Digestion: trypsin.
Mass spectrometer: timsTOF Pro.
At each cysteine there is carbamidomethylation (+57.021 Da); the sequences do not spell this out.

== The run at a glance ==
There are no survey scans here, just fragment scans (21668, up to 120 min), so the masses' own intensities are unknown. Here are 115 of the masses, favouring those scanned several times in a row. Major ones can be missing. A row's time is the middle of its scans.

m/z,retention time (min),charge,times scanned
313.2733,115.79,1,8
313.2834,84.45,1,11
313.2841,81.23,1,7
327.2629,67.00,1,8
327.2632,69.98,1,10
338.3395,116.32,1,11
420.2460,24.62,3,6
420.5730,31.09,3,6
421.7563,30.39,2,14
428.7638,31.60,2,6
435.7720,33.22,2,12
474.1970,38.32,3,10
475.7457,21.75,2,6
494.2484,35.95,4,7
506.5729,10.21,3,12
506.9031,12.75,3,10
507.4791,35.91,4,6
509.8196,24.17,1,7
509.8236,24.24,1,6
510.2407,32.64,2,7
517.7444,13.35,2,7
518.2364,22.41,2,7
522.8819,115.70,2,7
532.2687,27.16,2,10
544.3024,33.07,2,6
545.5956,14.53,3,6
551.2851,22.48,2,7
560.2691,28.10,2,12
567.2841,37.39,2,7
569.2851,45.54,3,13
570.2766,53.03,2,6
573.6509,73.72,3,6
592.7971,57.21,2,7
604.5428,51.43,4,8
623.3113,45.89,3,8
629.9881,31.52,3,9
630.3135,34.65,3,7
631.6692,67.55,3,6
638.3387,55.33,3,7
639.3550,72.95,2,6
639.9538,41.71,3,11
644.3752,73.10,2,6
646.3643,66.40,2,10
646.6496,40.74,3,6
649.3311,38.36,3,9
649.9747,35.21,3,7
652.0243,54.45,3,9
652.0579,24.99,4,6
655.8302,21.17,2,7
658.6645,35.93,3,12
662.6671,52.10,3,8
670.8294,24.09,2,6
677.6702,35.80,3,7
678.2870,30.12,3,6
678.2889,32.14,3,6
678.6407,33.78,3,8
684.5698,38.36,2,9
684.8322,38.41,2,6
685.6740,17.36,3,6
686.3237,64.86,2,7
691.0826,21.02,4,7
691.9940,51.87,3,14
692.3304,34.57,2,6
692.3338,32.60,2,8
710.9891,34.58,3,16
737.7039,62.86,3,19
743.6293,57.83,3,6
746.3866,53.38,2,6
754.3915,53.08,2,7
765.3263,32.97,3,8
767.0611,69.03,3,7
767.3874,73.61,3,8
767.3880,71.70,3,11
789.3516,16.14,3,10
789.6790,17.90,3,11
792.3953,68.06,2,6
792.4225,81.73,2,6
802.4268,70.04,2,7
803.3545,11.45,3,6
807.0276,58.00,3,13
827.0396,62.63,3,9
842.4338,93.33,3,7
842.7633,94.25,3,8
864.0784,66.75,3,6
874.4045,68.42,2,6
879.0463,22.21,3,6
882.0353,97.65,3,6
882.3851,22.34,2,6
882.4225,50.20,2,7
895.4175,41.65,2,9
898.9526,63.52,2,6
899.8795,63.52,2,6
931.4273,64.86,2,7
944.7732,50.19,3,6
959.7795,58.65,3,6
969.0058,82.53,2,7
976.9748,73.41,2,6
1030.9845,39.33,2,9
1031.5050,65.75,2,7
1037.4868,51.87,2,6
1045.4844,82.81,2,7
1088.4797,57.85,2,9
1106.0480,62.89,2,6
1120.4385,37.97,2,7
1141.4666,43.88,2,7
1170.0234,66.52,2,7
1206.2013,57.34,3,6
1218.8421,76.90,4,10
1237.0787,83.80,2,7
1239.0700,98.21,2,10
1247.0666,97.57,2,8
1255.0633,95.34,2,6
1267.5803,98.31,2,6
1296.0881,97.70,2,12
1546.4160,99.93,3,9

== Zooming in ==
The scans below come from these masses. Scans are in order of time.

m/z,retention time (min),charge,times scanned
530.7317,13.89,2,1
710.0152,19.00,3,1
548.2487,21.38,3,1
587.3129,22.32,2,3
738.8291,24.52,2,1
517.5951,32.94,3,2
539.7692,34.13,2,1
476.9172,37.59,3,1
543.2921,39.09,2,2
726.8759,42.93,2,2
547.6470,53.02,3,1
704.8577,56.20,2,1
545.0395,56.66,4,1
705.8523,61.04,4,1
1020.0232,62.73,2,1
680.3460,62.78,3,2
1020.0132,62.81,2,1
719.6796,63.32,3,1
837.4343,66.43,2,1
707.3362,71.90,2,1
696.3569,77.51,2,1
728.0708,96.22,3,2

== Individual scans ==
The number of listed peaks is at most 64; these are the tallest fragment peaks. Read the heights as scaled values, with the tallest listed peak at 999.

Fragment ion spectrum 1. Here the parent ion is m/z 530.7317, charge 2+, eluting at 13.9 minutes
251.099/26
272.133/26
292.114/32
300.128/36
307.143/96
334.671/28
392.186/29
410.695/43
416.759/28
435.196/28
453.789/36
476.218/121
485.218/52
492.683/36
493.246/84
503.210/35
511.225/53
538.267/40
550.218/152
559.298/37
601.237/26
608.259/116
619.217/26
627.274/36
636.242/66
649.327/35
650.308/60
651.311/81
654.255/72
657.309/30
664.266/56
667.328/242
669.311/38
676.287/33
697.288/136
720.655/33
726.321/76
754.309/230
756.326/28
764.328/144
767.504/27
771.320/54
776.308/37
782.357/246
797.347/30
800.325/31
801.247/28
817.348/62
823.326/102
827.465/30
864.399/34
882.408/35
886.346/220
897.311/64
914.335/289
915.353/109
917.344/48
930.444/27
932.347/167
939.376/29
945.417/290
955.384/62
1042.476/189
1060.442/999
Shortlist: not identified

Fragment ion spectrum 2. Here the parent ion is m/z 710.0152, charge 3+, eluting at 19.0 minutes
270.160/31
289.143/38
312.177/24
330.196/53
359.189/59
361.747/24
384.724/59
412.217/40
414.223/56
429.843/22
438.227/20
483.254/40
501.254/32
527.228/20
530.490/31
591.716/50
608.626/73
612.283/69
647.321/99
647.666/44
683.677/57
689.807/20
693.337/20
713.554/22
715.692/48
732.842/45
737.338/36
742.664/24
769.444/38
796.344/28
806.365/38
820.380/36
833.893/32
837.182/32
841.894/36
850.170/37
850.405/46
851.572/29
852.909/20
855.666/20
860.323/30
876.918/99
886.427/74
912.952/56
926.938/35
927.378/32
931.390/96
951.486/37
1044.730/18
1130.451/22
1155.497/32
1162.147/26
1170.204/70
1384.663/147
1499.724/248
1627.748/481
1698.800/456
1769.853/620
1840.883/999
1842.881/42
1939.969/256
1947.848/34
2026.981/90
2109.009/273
Shortlist:
  TSVAAAQDNSNTAEPTAPARR - 90%
Matched peaks: 384.724 y7(2+), 1499.724 y14, 1627.748 y15 +Q, 1698.800 y16 +A, 1769.853 y17 +A, 1840.883 y18 +A, 1939.969 y19 +V, 647.321 y19(3+), 2026.981 y20 +S, 359.189 b4, 951.486 y9-NH3, 876.918 y17-NH3(2+), 412.217 b5-H2O, 483.254 b6-H2O

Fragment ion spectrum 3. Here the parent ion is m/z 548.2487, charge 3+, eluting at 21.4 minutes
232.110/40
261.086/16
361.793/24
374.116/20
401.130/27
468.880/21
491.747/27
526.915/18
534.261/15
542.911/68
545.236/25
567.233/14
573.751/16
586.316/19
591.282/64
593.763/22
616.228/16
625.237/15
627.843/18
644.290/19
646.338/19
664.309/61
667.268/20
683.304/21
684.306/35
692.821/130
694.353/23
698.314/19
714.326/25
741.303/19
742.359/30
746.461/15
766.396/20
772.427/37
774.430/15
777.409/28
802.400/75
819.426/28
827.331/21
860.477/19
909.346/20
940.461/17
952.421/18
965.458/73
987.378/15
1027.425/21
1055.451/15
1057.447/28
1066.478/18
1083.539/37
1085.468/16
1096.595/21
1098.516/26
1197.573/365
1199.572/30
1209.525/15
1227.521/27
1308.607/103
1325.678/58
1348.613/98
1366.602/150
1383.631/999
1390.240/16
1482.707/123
Shortlist:
  CVGENTYNGYRPGR - 90%
Matched peaks: 819.426 y7, 491.747 y8(2+) +Y, 1083.539 y9 +T, 1197.573 y10 +N, 1383.631 y12 +GE, 1482.707 y13 +V, 802.400 y7-NH3, 965.458 y8-NH3, 1308.607 y11-H2O, 1366.602 y12-NH3, 232.110 a2

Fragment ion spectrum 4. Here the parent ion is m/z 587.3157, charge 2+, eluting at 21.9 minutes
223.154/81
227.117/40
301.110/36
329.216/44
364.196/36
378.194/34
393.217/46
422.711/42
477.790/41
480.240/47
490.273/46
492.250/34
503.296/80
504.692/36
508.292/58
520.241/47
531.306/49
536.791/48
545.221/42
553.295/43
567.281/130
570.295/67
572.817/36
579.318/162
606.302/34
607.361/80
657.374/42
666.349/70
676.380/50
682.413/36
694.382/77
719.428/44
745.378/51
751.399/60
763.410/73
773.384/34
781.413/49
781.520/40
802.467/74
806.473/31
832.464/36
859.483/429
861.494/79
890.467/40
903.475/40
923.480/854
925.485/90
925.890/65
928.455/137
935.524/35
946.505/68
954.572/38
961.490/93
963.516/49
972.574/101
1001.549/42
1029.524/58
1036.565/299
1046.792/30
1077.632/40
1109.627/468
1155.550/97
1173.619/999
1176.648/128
Shortlist:
  HIGSLVSSM(ox)VK - 99%
Matched peaks: 393.217 y3 +M(ox)VK, 480.240 y4 +S, 567.281 y5 +S, 666.349 y6 +V, 923.480 y9 +GSL, 1036.565 y10 +I, 508.292 b5, 607.361 b6 +V, 694.382 b7 +S, 781.413 b8 +S, 928.455 b9 +M(ox), 329.216 y3-CH4SO, 802.467 y8-CH4SO, 859.483 y9-CH4SO, 972.574 y10-CH4SO, 490.273 b5-H2O, 676.380 b7-H2O, 763.410 b8-H2O, 223.154 a2

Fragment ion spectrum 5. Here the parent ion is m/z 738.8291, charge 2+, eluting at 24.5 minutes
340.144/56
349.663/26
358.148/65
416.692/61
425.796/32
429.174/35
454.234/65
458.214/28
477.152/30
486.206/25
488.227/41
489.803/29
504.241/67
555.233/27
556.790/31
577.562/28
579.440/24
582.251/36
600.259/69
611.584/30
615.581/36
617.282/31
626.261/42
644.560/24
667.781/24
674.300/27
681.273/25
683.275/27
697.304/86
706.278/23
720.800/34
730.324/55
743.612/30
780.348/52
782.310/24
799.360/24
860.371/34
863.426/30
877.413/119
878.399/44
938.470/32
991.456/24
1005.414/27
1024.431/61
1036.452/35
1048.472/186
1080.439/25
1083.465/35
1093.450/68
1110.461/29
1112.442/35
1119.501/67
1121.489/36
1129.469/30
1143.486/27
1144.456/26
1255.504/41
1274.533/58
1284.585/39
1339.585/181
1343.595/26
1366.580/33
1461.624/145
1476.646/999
Shortlist:
  HGYAGNPYYSYGK - 99%
Matched peaks: 454.234 y4, 617.282 y5 +Y, 780.348 y6 +Y, 877.413 y7 +P, 991.456 y8 +N, 1048.472 y9 +G, 1119.501 y10 +A, 1339.585 y12 +GY, 358.148 b3 +HGY, 486.206 b5 +AG, 600.259 b6 +N, 697.304 b7 +P, 860.371 b8 +Y, 1110.461 b10 +YS, 340.144 b3-H2O, 582.251 b6-H2O, 1005.414 b9-H2O, 1093.450 b10-NH3, 1255.504 b11-H2O, 458.214 a5, 730.324 parent-NH3(2+), 1476.646 parent

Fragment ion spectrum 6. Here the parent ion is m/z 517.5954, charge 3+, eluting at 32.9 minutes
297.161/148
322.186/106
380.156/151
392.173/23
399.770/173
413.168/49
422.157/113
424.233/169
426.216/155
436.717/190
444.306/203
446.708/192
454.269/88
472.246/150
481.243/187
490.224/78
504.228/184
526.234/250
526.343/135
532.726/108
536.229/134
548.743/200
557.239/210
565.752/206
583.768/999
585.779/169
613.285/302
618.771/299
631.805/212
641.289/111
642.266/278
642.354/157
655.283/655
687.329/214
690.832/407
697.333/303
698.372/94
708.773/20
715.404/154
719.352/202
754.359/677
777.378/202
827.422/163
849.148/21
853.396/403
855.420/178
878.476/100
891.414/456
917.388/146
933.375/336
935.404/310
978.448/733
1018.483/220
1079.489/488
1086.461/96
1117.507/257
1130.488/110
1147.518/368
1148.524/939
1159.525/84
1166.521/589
Shortlist:
  GITISTSHVEYESK - 99%
Matched peaks: 655.283 y5, 754.359 y6 +V, 891.414 y7 +H, 978.448 y8 +S, 1079.489 y9 +T, 1166.521 y10 +S, 583.768 y10(2+), 690.832 y12(2+) +TI, 1148.524 y10-H2O, 631.805 y11-NH3(2+), 454.269 b5-H2O, 642.354 b7-H2O, 878.476 b9-H2O, 585.779 b11-H2O(2+)

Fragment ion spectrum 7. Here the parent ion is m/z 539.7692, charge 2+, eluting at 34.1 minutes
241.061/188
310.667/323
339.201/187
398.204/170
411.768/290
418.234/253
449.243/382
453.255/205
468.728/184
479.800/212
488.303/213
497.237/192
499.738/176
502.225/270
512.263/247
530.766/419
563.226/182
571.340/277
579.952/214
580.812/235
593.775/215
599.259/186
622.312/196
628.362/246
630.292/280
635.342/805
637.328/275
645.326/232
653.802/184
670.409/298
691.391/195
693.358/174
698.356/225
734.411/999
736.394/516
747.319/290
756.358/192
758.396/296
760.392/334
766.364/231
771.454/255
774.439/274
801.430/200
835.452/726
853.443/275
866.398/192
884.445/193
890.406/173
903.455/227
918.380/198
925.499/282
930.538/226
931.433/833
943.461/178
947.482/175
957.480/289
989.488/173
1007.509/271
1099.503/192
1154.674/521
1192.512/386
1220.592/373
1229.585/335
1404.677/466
Shortlist:
  AGDTVM(ox)LLDK - 99%
Matched peaks: 488.303 y4, 635.342 y5 +M(ox), 734.411 y6 +V, 835.452 y7 +T, 418.234 y7(2+), 1007.509 y9 +GD, 571.340 y5-CH4SO, 670.409 y6-CH4SO, 989.488 y9-H2O, 530.766 parent-H2O(2+)

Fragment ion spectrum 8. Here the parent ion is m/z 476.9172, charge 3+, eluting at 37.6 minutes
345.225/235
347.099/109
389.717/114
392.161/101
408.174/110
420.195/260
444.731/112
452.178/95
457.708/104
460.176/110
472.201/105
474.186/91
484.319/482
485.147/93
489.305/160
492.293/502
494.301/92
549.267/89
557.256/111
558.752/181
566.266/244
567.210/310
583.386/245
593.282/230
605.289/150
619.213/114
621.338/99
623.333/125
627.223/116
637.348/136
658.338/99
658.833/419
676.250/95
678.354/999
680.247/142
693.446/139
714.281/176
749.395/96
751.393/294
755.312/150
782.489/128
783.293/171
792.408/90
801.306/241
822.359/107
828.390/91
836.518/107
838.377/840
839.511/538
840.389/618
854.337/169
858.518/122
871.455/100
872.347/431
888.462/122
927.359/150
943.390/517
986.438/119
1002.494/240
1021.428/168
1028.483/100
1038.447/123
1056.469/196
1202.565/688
Shortlist:
  IIAENHDFSAAIK - 99%
Matched peaks: 489.305 y5, 751.393 y7 +DF, 888.462 y8 +H, 444.731 y8(2+), 1002.494 y9 +N, 566.266 y10(2+) +E, 1202.565 y11 +A, 658.338 y12(2+) +I, 678.354 b6, 593.282 y11-NH3(2+)

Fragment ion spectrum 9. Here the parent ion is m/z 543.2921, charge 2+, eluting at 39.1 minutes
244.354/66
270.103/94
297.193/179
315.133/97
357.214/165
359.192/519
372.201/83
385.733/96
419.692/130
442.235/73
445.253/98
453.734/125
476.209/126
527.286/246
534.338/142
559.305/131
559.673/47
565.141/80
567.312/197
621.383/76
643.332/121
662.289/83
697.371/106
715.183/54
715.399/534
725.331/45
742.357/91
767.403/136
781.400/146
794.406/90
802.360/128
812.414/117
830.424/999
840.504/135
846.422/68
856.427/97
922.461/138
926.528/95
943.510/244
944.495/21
Shortlist:
  AALDGVTVPDK - 99%
Matched peaks: 359.192 y3 +PDK, 559.305 y5 +TV, 715.399 y7 +GV, 830.424 y8 +D, 943.510 y9 +L, 527.286 b6, 812.414 y8-H2O, 357.214 GVTV internal

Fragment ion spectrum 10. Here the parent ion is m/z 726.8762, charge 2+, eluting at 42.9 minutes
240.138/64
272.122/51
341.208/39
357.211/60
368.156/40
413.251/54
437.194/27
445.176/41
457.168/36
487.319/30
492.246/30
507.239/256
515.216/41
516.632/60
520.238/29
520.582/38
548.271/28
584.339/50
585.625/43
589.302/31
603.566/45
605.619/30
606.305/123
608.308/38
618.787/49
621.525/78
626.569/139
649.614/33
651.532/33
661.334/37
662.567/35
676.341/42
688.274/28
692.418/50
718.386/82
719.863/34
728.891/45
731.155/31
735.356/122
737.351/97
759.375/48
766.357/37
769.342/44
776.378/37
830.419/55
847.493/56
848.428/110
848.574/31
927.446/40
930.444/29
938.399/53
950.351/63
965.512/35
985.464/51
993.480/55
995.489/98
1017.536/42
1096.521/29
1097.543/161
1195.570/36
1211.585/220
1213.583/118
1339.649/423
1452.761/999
Shortlist:
  IKDTFLEVASDSK - 99%
Matched peaks: 507.239 y5, 606.305 y6 +V, 735.356 y7 +E, 848.428 y8 +L, 995.489 y9 +F, 1211.585 y11 +DT, 1339.649 y12 +K, 357.211 b3 +IKD, 1017.536 b9, 661.334 y12-H2O(2+), 830.419 b7-NH3

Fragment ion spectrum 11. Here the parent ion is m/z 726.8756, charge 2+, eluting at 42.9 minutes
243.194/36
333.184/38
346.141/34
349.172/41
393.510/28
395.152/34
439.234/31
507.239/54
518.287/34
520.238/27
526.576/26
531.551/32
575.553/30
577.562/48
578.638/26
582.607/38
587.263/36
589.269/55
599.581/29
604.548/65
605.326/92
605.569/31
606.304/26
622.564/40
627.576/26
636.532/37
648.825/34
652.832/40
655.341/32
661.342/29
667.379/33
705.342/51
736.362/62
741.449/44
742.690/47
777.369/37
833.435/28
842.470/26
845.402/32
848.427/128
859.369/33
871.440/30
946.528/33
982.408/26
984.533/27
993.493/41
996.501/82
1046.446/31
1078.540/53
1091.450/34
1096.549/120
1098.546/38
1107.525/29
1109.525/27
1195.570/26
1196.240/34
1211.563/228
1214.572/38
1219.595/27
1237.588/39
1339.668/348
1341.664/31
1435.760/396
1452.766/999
Same precursor as scan 10 and at about the same time. Recurring here: scan 10's y5, y6, y8, y11 and y12.
Shortlist:
  IKDTFLEVASDSK - 99%
Matched peaks: 349.172 y3 +DSK, 507.239 y5 +AS, 606.304 y6 +V, 848.427 y8 +LE, 1096.549 y10 +TF, 1211.563 y11 +D, 1339.668 y12 +K, 605.326 b5, 946.528 b8 +LEV, 1078.540 y10-H2O, 661.342 y12-H2O(2+)

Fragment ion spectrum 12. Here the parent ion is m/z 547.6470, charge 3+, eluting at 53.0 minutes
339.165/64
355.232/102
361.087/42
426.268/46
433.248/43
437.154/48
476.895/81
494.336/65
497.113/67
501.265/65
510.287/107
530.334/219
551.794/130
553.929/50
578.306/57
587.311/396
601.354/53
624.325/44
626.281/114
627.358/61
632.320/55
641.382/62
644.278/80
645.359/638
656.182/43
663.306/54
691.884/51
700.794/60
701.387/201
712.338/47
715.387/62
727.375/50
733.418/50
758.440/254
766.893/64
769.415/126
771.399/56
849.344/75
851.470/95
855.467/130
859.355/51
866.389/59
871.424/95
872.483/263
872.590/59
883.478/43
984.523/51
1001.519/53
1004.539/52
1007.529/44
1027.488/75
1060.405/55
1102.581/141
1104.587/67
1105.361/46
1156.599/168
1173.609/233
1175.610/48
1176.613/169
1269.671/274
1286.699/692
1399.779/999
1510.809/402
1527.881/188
Shortlist:
  LQLLATENIDGGRIK - 99%
Matched peaks: 530.334 y5, 645.359 y6 +D, 758.440 y7 +I, 872.483 y8 +N, 1001.519 y9 +E, 501.265 y9(2+), 1102.581 y10 +T, 551.794 y10(2+), 1173.609 y11 +A, 587.311 y11(2+), 1286.699 y12 +L, 1399.779 y13 +L, 355.232 b3 +LQL, 883.478 b8, 627.358 y6-H2O, 855.467 y8-NH3, 984.523 y9-NH3, 1156.599 y11-NH3, 578.306 y11-H2O(2+), 1269.671 y12-NH3, 691.884 y13-NH3(2+), 1510.809 y14-NH3, 426.268 QLLA internal

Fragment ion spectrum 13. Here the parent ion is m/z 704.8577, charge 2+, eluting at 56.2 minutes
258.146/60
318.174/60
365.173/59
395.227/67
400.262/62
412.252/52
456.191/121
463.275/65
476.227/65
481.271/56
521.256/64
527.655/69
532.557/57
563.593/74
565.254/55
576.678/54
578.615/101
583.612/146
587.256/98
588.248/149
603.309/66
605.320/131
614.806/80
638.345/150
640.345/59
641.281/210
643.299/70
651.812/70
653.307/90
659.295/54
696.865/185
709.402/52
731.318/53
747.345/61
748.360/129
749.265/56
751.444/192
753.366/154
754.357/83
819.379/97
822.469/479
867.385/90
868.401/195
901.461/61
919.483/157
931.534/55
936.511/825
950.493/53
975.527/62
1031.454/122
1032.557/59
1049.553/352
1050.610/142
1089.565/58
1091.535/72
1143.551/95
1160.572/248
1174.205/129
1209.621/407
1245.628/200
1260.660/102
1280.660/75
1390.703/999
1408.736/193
Shortlist:
  QACLNAINYLTK - 99%
Matched peaks: 638.345 y5, 751.444 y6 +I, 822.469 y7 +A, 936.511 y8 +N, 1209.621 y10 +CL, 605.320 y10(2+), 1280.660 y11 +A, 587.256 b5, 919.483 y8-NH3, 1032.557 y9-NH3, 456.191 b4-NH3, 753.366 b7-H2O, 754.357 b7-NH3, 868.401 b8-NH3, 1031.454 b9-NH3, 1143.551 b10-H2O, 412.252 LNAI internal

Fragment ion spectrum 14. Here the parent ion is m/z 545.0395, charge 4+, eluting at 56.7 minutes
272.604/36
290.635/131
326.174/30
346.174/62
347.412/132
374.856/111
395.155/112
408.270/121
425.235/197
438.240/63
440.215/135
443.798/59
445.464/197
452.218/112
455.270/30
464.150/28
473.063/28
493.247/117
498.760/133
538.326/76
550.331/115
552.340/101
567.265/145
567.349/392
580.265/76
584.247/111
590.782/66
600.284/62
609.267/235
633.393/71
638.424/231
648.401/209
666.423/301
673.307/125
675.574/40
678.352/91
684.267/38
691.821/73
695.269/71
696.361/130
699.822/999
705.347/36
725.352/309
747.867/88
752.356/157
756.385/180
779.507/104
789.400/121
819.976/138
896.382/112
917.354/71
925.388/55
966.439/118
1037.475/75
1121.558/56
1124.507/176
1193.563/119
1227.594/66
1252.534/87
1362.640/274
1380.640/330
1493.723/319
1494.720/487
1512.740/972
Shortlist:
  KLPDLVLGTEDNRYSLSEK - 60%
  none of these - 40%
Matched peaks: 498.760 y8(2+), 699.822 y12(2+), 756.385 y13(2+) +L, 567.349 b5, 666.423 b6 +V, 779.507 b7 +L, 1380.640 y12-H2O, 1493.723 y13-H2O, 1494.720 y13-NH3, 747.867 y13-NH3(2+), 550.331 b5-NH3, 648.401 b6-H2O, 638.424 a6, 326.174 LPD internal, 538.326 PDLVL internal

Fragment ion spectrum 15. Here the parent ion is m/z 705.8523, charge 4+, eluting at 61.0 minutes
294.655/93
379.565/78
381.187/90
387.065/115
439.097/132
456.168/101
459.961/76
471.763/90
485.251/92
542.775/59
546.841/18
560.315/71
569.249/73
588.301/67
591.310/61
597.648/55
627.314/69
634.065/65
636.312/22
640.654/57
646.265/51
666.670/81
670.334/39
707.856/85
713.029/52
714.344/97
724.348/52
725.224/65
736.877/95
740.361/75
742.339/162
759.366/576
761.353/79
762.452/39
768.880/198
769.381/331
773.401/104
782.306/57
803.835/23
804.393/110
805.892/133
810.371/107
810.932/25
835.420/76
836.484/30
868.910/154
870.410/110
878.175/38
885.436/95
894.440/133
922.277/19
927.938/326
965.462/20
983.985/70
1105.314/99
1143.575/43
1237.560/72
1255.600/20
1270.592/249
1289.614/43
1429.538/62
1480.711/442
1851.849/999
Shortlist:
  IM(ox)DVLGNPIDEAGPIGEEERM(ox)PIHR - 90%
Matched peaks: 740.361 y12(2+), 768.880 y13(2+) +G, 804.393 y14(2+) +A, 868.910 y15(2+) +E, 1851.849 y16 +D, 588.301 b5, 759.366 b7 +GN, 736.877 y13-CH4SO(2+), 627.314 b6-H2O, 742.339 b7-NH3, 769.381 y13(2+) M+1

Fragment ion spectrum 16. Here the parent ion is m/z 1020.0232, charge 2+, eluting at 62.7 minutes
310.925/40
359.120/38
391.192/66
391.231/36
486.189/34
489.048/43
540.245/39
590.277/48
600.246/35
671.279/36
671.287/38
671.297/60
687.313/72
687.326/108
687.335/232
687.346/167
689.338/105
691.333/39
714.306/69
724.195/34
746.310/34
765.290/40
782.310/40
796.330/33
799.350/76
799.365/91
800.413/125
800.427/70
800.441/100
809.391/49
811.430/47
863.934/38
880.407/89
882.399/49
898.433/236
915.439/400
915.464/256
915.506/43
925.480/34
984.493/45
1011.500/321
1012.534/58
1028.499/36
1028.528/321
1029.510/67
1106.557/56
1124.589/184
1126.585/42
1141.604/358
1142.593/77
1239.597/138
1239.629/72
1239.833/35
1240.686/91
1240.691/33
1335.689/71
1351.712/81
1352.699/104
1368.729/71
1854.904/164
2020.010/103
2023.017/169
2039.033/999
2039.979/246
Shortlist:
  AIENDQQVLIDLPAQSER - 99%
Matched peaks: 391.192 y3 +SER, 687.346 y6 +PAQ, 800.427 y7 +L, 915.464 y8 +D, 1028.528 y9 +I, 1141.604 y10 +L, 1240.691 y11 +V, 1368.729 y12 +Q, 1854.904 y16, 984.493 y17(2+) +I, 671.297 b6, 799.365 b7 +Q, 898.433 b8 +V, 1011.500 b9 +L, 1124.589 b10 +I, 1239.629 b11 +D, 1352.699 b12 +L, 1351.712 y12-NH3, 880.407 b8-H2O, 1335.689 b12-NH3, 2039.033 parent, 359.120 END internal, 486.189 NDQQ internal

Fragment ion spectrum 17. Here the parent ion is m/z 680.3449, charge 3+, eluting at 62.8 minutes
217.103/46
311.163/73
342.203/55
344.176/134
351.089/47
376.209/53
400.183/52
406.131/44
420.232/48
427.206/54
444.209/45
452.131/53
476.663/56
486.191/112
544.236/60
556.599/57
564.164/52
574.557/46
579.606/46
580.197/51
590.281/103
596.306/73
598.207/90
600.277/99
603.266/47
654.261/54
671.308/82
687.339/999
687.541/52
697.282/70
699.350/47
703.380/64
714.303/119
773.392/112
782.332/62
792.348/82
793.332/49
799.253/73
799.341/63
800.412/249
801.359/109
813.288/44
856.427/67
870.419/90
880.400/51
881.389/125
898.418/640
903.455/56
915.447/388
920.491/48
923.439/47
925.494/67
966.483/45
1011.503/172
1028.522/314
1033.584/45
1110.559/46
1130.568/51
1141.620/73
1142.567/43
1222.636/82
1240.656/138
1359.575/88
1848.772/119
Same neutral mass as scan 16, in a different charge state and at about the same time. Shared peaks include scan 16's b6, b8, b9, y6, y7, y8, y9 and y10.
Shortlist:
  AIENDQQVLIDLPAQSER - 90%
Matched peaks: 590.281 y5, 687.339 y6 +P, 344.176 y6(2+), 800.412 y7 +L, 915.447 y8 +D, 1028.522 y9 +I, 1141.620 y10 +L, 671.308 b6, 799.341 b7 +Q, 898.418 b8 +V, 1011.503 b9 +L, 654.261 b6-NH3, 782.332 b7-NH3, 880.400 b8-H2O, 881.389 b8-NH3, 486.191 NDQQ internal

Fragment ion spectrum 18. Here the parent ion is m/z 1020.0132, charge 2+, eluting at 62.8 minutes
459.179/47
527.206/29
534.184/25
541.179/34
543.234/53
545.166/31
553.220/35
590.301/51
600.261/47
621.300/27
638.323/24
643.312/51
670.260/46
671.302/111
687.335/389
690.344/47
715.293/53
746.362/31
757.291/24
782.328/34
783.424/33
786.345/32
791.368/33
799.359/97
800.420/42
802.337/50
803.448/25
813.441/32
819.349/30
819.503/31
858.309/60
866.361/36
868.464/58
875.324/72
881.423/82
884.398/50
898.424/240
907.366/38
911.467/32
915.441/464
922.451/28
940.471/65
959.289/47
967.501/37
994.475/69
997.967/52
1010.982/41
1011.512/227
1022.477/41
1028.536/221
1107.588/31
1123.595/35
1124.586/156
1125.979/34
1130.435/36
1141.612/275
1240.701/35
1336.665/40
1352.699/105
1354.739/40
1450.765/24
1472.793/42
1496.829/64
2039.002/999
Same neutral mass as scan 17, in a different charge state and at about the same time. The peaks in common include that scan's b7, b8, b9, y6, y7, y8, y9 and y10.
Shortlist:
  AIENDQQVLIDLPAQSER - 99%
Matched peaks: 590.301 y5, 687.335 y6 +P, 800.420 y7 +L, 915.441 y8 +D, 1028.536 y9 +I, 1141.612 y10 +L, 1240.701 y11 +V, 1496.829 y13 +QQ, 543.234 b5, 671.302 b6 +Q, 799.359 b7 +Q, 898.424 b8 +V, 1011.512 b9 +L, 1124.586 b10 +I, 1352.699 b12 +DL, 1123.595 y10-H2O, 782.328 b7-NH3, 994.475 b9-NH3, 1107.588 b10-NH3

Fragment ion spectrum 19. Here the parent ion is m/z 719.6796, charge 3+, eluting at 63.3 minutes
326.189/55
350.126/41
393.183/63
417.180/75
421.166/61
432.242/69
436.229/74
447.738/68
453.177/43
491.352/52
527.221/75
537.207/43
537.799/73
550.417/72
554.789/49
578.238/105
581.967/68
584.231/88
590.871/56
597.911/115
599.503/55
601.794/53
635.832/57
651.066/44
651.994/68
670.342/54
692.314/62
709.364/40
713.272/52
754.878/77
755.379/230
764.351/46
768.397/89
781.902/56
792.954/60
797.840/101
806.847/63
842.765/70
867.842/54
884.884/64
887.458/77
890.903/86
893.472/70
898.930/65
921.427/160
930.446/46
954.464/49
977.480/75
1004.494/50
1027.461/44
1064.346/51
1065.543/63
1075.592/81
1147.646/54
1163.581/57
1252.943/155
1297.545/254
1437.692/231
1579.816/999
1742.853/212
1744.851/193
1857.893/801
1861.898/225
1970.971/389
Shortlist:
  ADIDYAAYEAHTTYGVIGVK - 90%
Matched peaks: 537.799 y10(2+), 754.878 y14(2+), 1579.816 y15 +A, 1742.853 y16 +Y, 1857.893 y17 +D, 1970.971 y18 +I, 578.238 b5, 781.902 y15-NH3(2+), 977.480 y18-NH3(2+), 421.166 DYAA internal

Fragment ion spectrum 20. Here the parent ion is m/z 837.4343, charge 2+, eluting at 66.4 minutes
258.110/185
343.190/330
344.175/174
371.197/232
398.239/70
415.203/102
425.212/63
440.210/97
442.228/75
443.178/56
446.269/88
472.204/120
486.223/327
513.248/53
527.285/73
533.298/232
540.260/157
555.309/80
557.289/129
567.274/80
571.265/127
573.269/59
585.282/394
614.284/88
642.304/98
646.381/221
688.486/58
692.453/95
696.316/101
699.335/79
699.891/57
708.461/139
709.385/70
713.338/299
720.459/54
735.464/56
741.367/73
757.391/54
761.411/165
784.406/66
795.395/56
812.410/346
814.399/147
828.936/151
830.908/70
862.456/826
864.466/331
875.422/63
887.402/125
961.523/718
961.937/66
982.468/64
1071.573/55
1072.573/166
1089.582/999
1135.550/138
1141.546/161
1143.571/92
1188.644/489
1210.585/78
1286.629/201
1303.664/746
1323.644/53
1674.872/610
Shortlist:
  AADIDVQVTDISLASR - 99%
Matched peaks: 446.269 y4, 533.298 y5 +S, 646.381 y6 +I, 761.411 y7 +D, 862.456 y8 +T, 961.523 y9 +V, 1089.582 y10 +Q, 1188.644 y11 +V, 1303.664 y12 +D, 258.110 b3 +AAD, 371.197 b4 +I, 486.223 b5 +D, 585.282 b6 +V, 713.338 b7 +Q, 812.410 b8 +V, 1141.546 b11 +TDI, 1071.573 y10-H2O, 1072.573 y10-NH3, 1286.629 y12-NH3, 699.891 y13-H2O(2+), 757.391 y14-H2O(2+), 567.274 b6-H2O, 696.316 b7-NH3, 795.395 b8-NH3, 1210.585 b12-H2O, 1323.644 b13-H2O, 557.289 a6, 828.936 parent-NH3(2+), 442.228 DVQV internal

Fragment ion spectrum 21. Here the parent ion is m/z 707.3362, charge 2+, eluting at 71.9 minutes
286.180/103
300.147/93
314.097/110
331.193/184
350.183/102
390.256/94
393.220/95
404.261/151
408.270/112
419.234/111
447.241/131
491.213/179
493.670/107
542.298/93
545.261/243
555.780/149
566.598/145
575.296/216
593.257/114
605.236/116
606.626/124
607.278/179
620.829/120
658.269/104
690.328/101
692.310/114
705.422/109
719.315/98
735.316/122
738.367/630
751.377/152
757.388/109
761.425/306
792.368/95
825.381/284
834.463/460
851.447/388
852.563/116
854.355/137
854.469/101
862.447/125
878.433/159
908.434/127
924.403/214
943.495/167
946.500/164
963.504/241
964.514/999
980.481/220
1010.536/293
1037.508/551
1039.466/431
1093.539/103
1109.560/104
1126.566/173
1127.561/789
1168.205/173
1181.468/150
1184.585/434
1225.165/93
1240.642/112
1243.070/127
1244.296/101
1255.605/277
Shortlist:
  GTAFGEIYEDLAK - 90%
Matched peaks: 575.296 y5, 738.367 y6 +Y, 851.447 y7 +I, 980.481 y8 +E, 1037.508 y9 +G, 1184.585 y10 +F, 1255.605 y11 +A

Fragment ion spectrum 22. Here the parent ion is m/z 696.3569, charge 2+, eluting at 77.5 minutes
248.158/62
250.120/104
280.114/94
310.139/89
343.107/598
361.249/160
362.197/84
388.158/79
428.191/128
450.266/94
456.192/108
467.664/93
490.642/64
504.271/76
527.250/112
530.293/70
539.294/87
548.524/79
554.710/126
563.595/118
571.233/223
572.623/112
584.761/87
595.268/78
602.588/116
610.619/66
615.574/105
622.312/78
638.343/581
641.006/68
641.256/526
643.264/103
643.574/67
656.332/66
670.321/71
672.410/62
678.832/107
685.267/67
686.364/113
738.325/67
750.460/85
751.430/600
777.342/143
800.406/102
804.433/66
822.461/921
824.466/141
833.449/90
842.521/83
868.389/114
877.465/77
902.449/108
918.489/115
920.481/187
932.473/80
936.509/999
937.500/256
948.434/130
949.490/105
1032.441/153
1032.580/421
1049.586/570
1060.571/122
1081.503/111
Relative to scan 13, this peptide measures about 17.00 Da lighter. Shared peaks include that scan's y5, y6, y7 and y8.
Shortlist:
  (pyro)-QACLNAINYLTK - 99%
Matched peaks: 248.158 y2 +TK, 361.249 y3 +L, 638.343 y5 +NY, 751.430 y6 +I, 822.461 y7 +A, 936.509 y8 +N, 1049.586 y9 +L, 343.107 b3 +(pyro)-QAC, 456.192 b4 +L, 641.256 b6 +NA, 868.389 b8 +IN, 918.489 y8-H2O, 1032.580 y9-NH3, 428.191 a4

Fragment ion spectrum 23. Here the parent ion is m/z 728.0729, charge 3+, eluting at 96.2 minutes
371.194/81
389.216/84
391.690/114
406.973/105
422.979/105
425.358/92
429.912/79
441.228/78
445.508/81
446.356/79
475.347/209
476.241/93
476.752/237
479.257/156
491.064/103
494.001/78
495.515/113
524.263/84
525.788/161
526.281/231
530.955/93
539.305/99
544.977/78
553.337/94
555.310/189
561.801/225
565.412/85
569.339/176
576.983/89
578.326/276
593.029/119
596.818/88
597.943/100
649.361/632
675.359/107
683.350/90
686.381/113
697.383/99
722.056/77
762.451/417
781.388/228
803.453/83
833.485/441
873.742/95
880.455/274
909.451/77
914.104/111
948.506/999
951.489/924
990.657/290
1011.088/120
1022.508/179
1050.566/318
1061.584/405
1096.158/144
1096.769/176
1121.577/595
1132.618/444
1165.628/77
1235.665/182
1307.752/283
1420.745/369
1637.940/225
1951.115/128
Shortlist:
  YGYKPTAVAVAIDALAVFANK - 99%
Matched peaks: 479.257 y4, 578.326 y5 +V, 649.361 y6 +A, 762.451 y7 +L, 833.485 y8 +A, 948.506 y9 +D, 1061.584 y10 +I, 1132.618 y11 +A, 781.388 b7, 880.455 b8 +V, 951.489 b9 +A, 476.241 b9(2+), 1050.566 b10 +V, 525.788 b10(2+), 1121.577 b11 +A, 675.359 b13(2+) +ID, 1420.745 b14 +A, 722.056 parent-H2O(3+), 371.194 AIDA internal, 389.216 YKP internal

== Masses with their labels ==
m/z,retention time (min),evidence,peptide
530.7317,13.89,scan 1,no label
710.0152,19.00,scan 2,TSVAAAQDNSNTAEPTAPARR
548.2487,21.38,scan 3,CVGENTYNGYRPGR
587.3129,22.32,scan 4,HIGSLVSSM(ox)VK
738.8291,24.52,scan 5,HGYAGNPYYSYGK
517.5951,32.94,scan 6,GITISTSHVEYESK
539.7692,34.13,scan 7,AGDTVM(ox)LLDK
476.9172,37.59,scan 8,IIAENHDFSAAIK
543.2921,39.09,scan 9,AALDGVTVPDK
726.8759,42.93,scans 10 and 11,IKDTFLEVASDSK
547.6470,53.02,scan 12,LQLLATENIDGGRIK
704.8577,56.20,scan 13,QACLNAINYLTK
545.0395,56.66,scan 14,KLPDLVLGTEDNRYSLSEK (uncertain)
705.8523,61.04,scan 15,IM(ox)DVLGNPIDEAGPIGEEERM(ox)PIHR
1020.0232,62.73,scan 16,AIENDQQVLIDLPAQSER
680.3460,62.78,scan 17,AIENDQQVLIDLPAQSER
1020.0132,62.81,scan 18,AIENDQQVLIDLPAQSER
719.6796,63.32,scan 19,ADIDYAAYEAHTTYGVIGVK
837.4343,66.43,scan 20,AADIDVQVTDISLASR
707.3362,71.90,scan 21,GTAFGEIYEDLAK
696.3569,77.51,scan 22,(pyro)-QACLNAINYLTK
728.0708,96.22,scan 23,YGYKPTAVAVAIDALAVFANK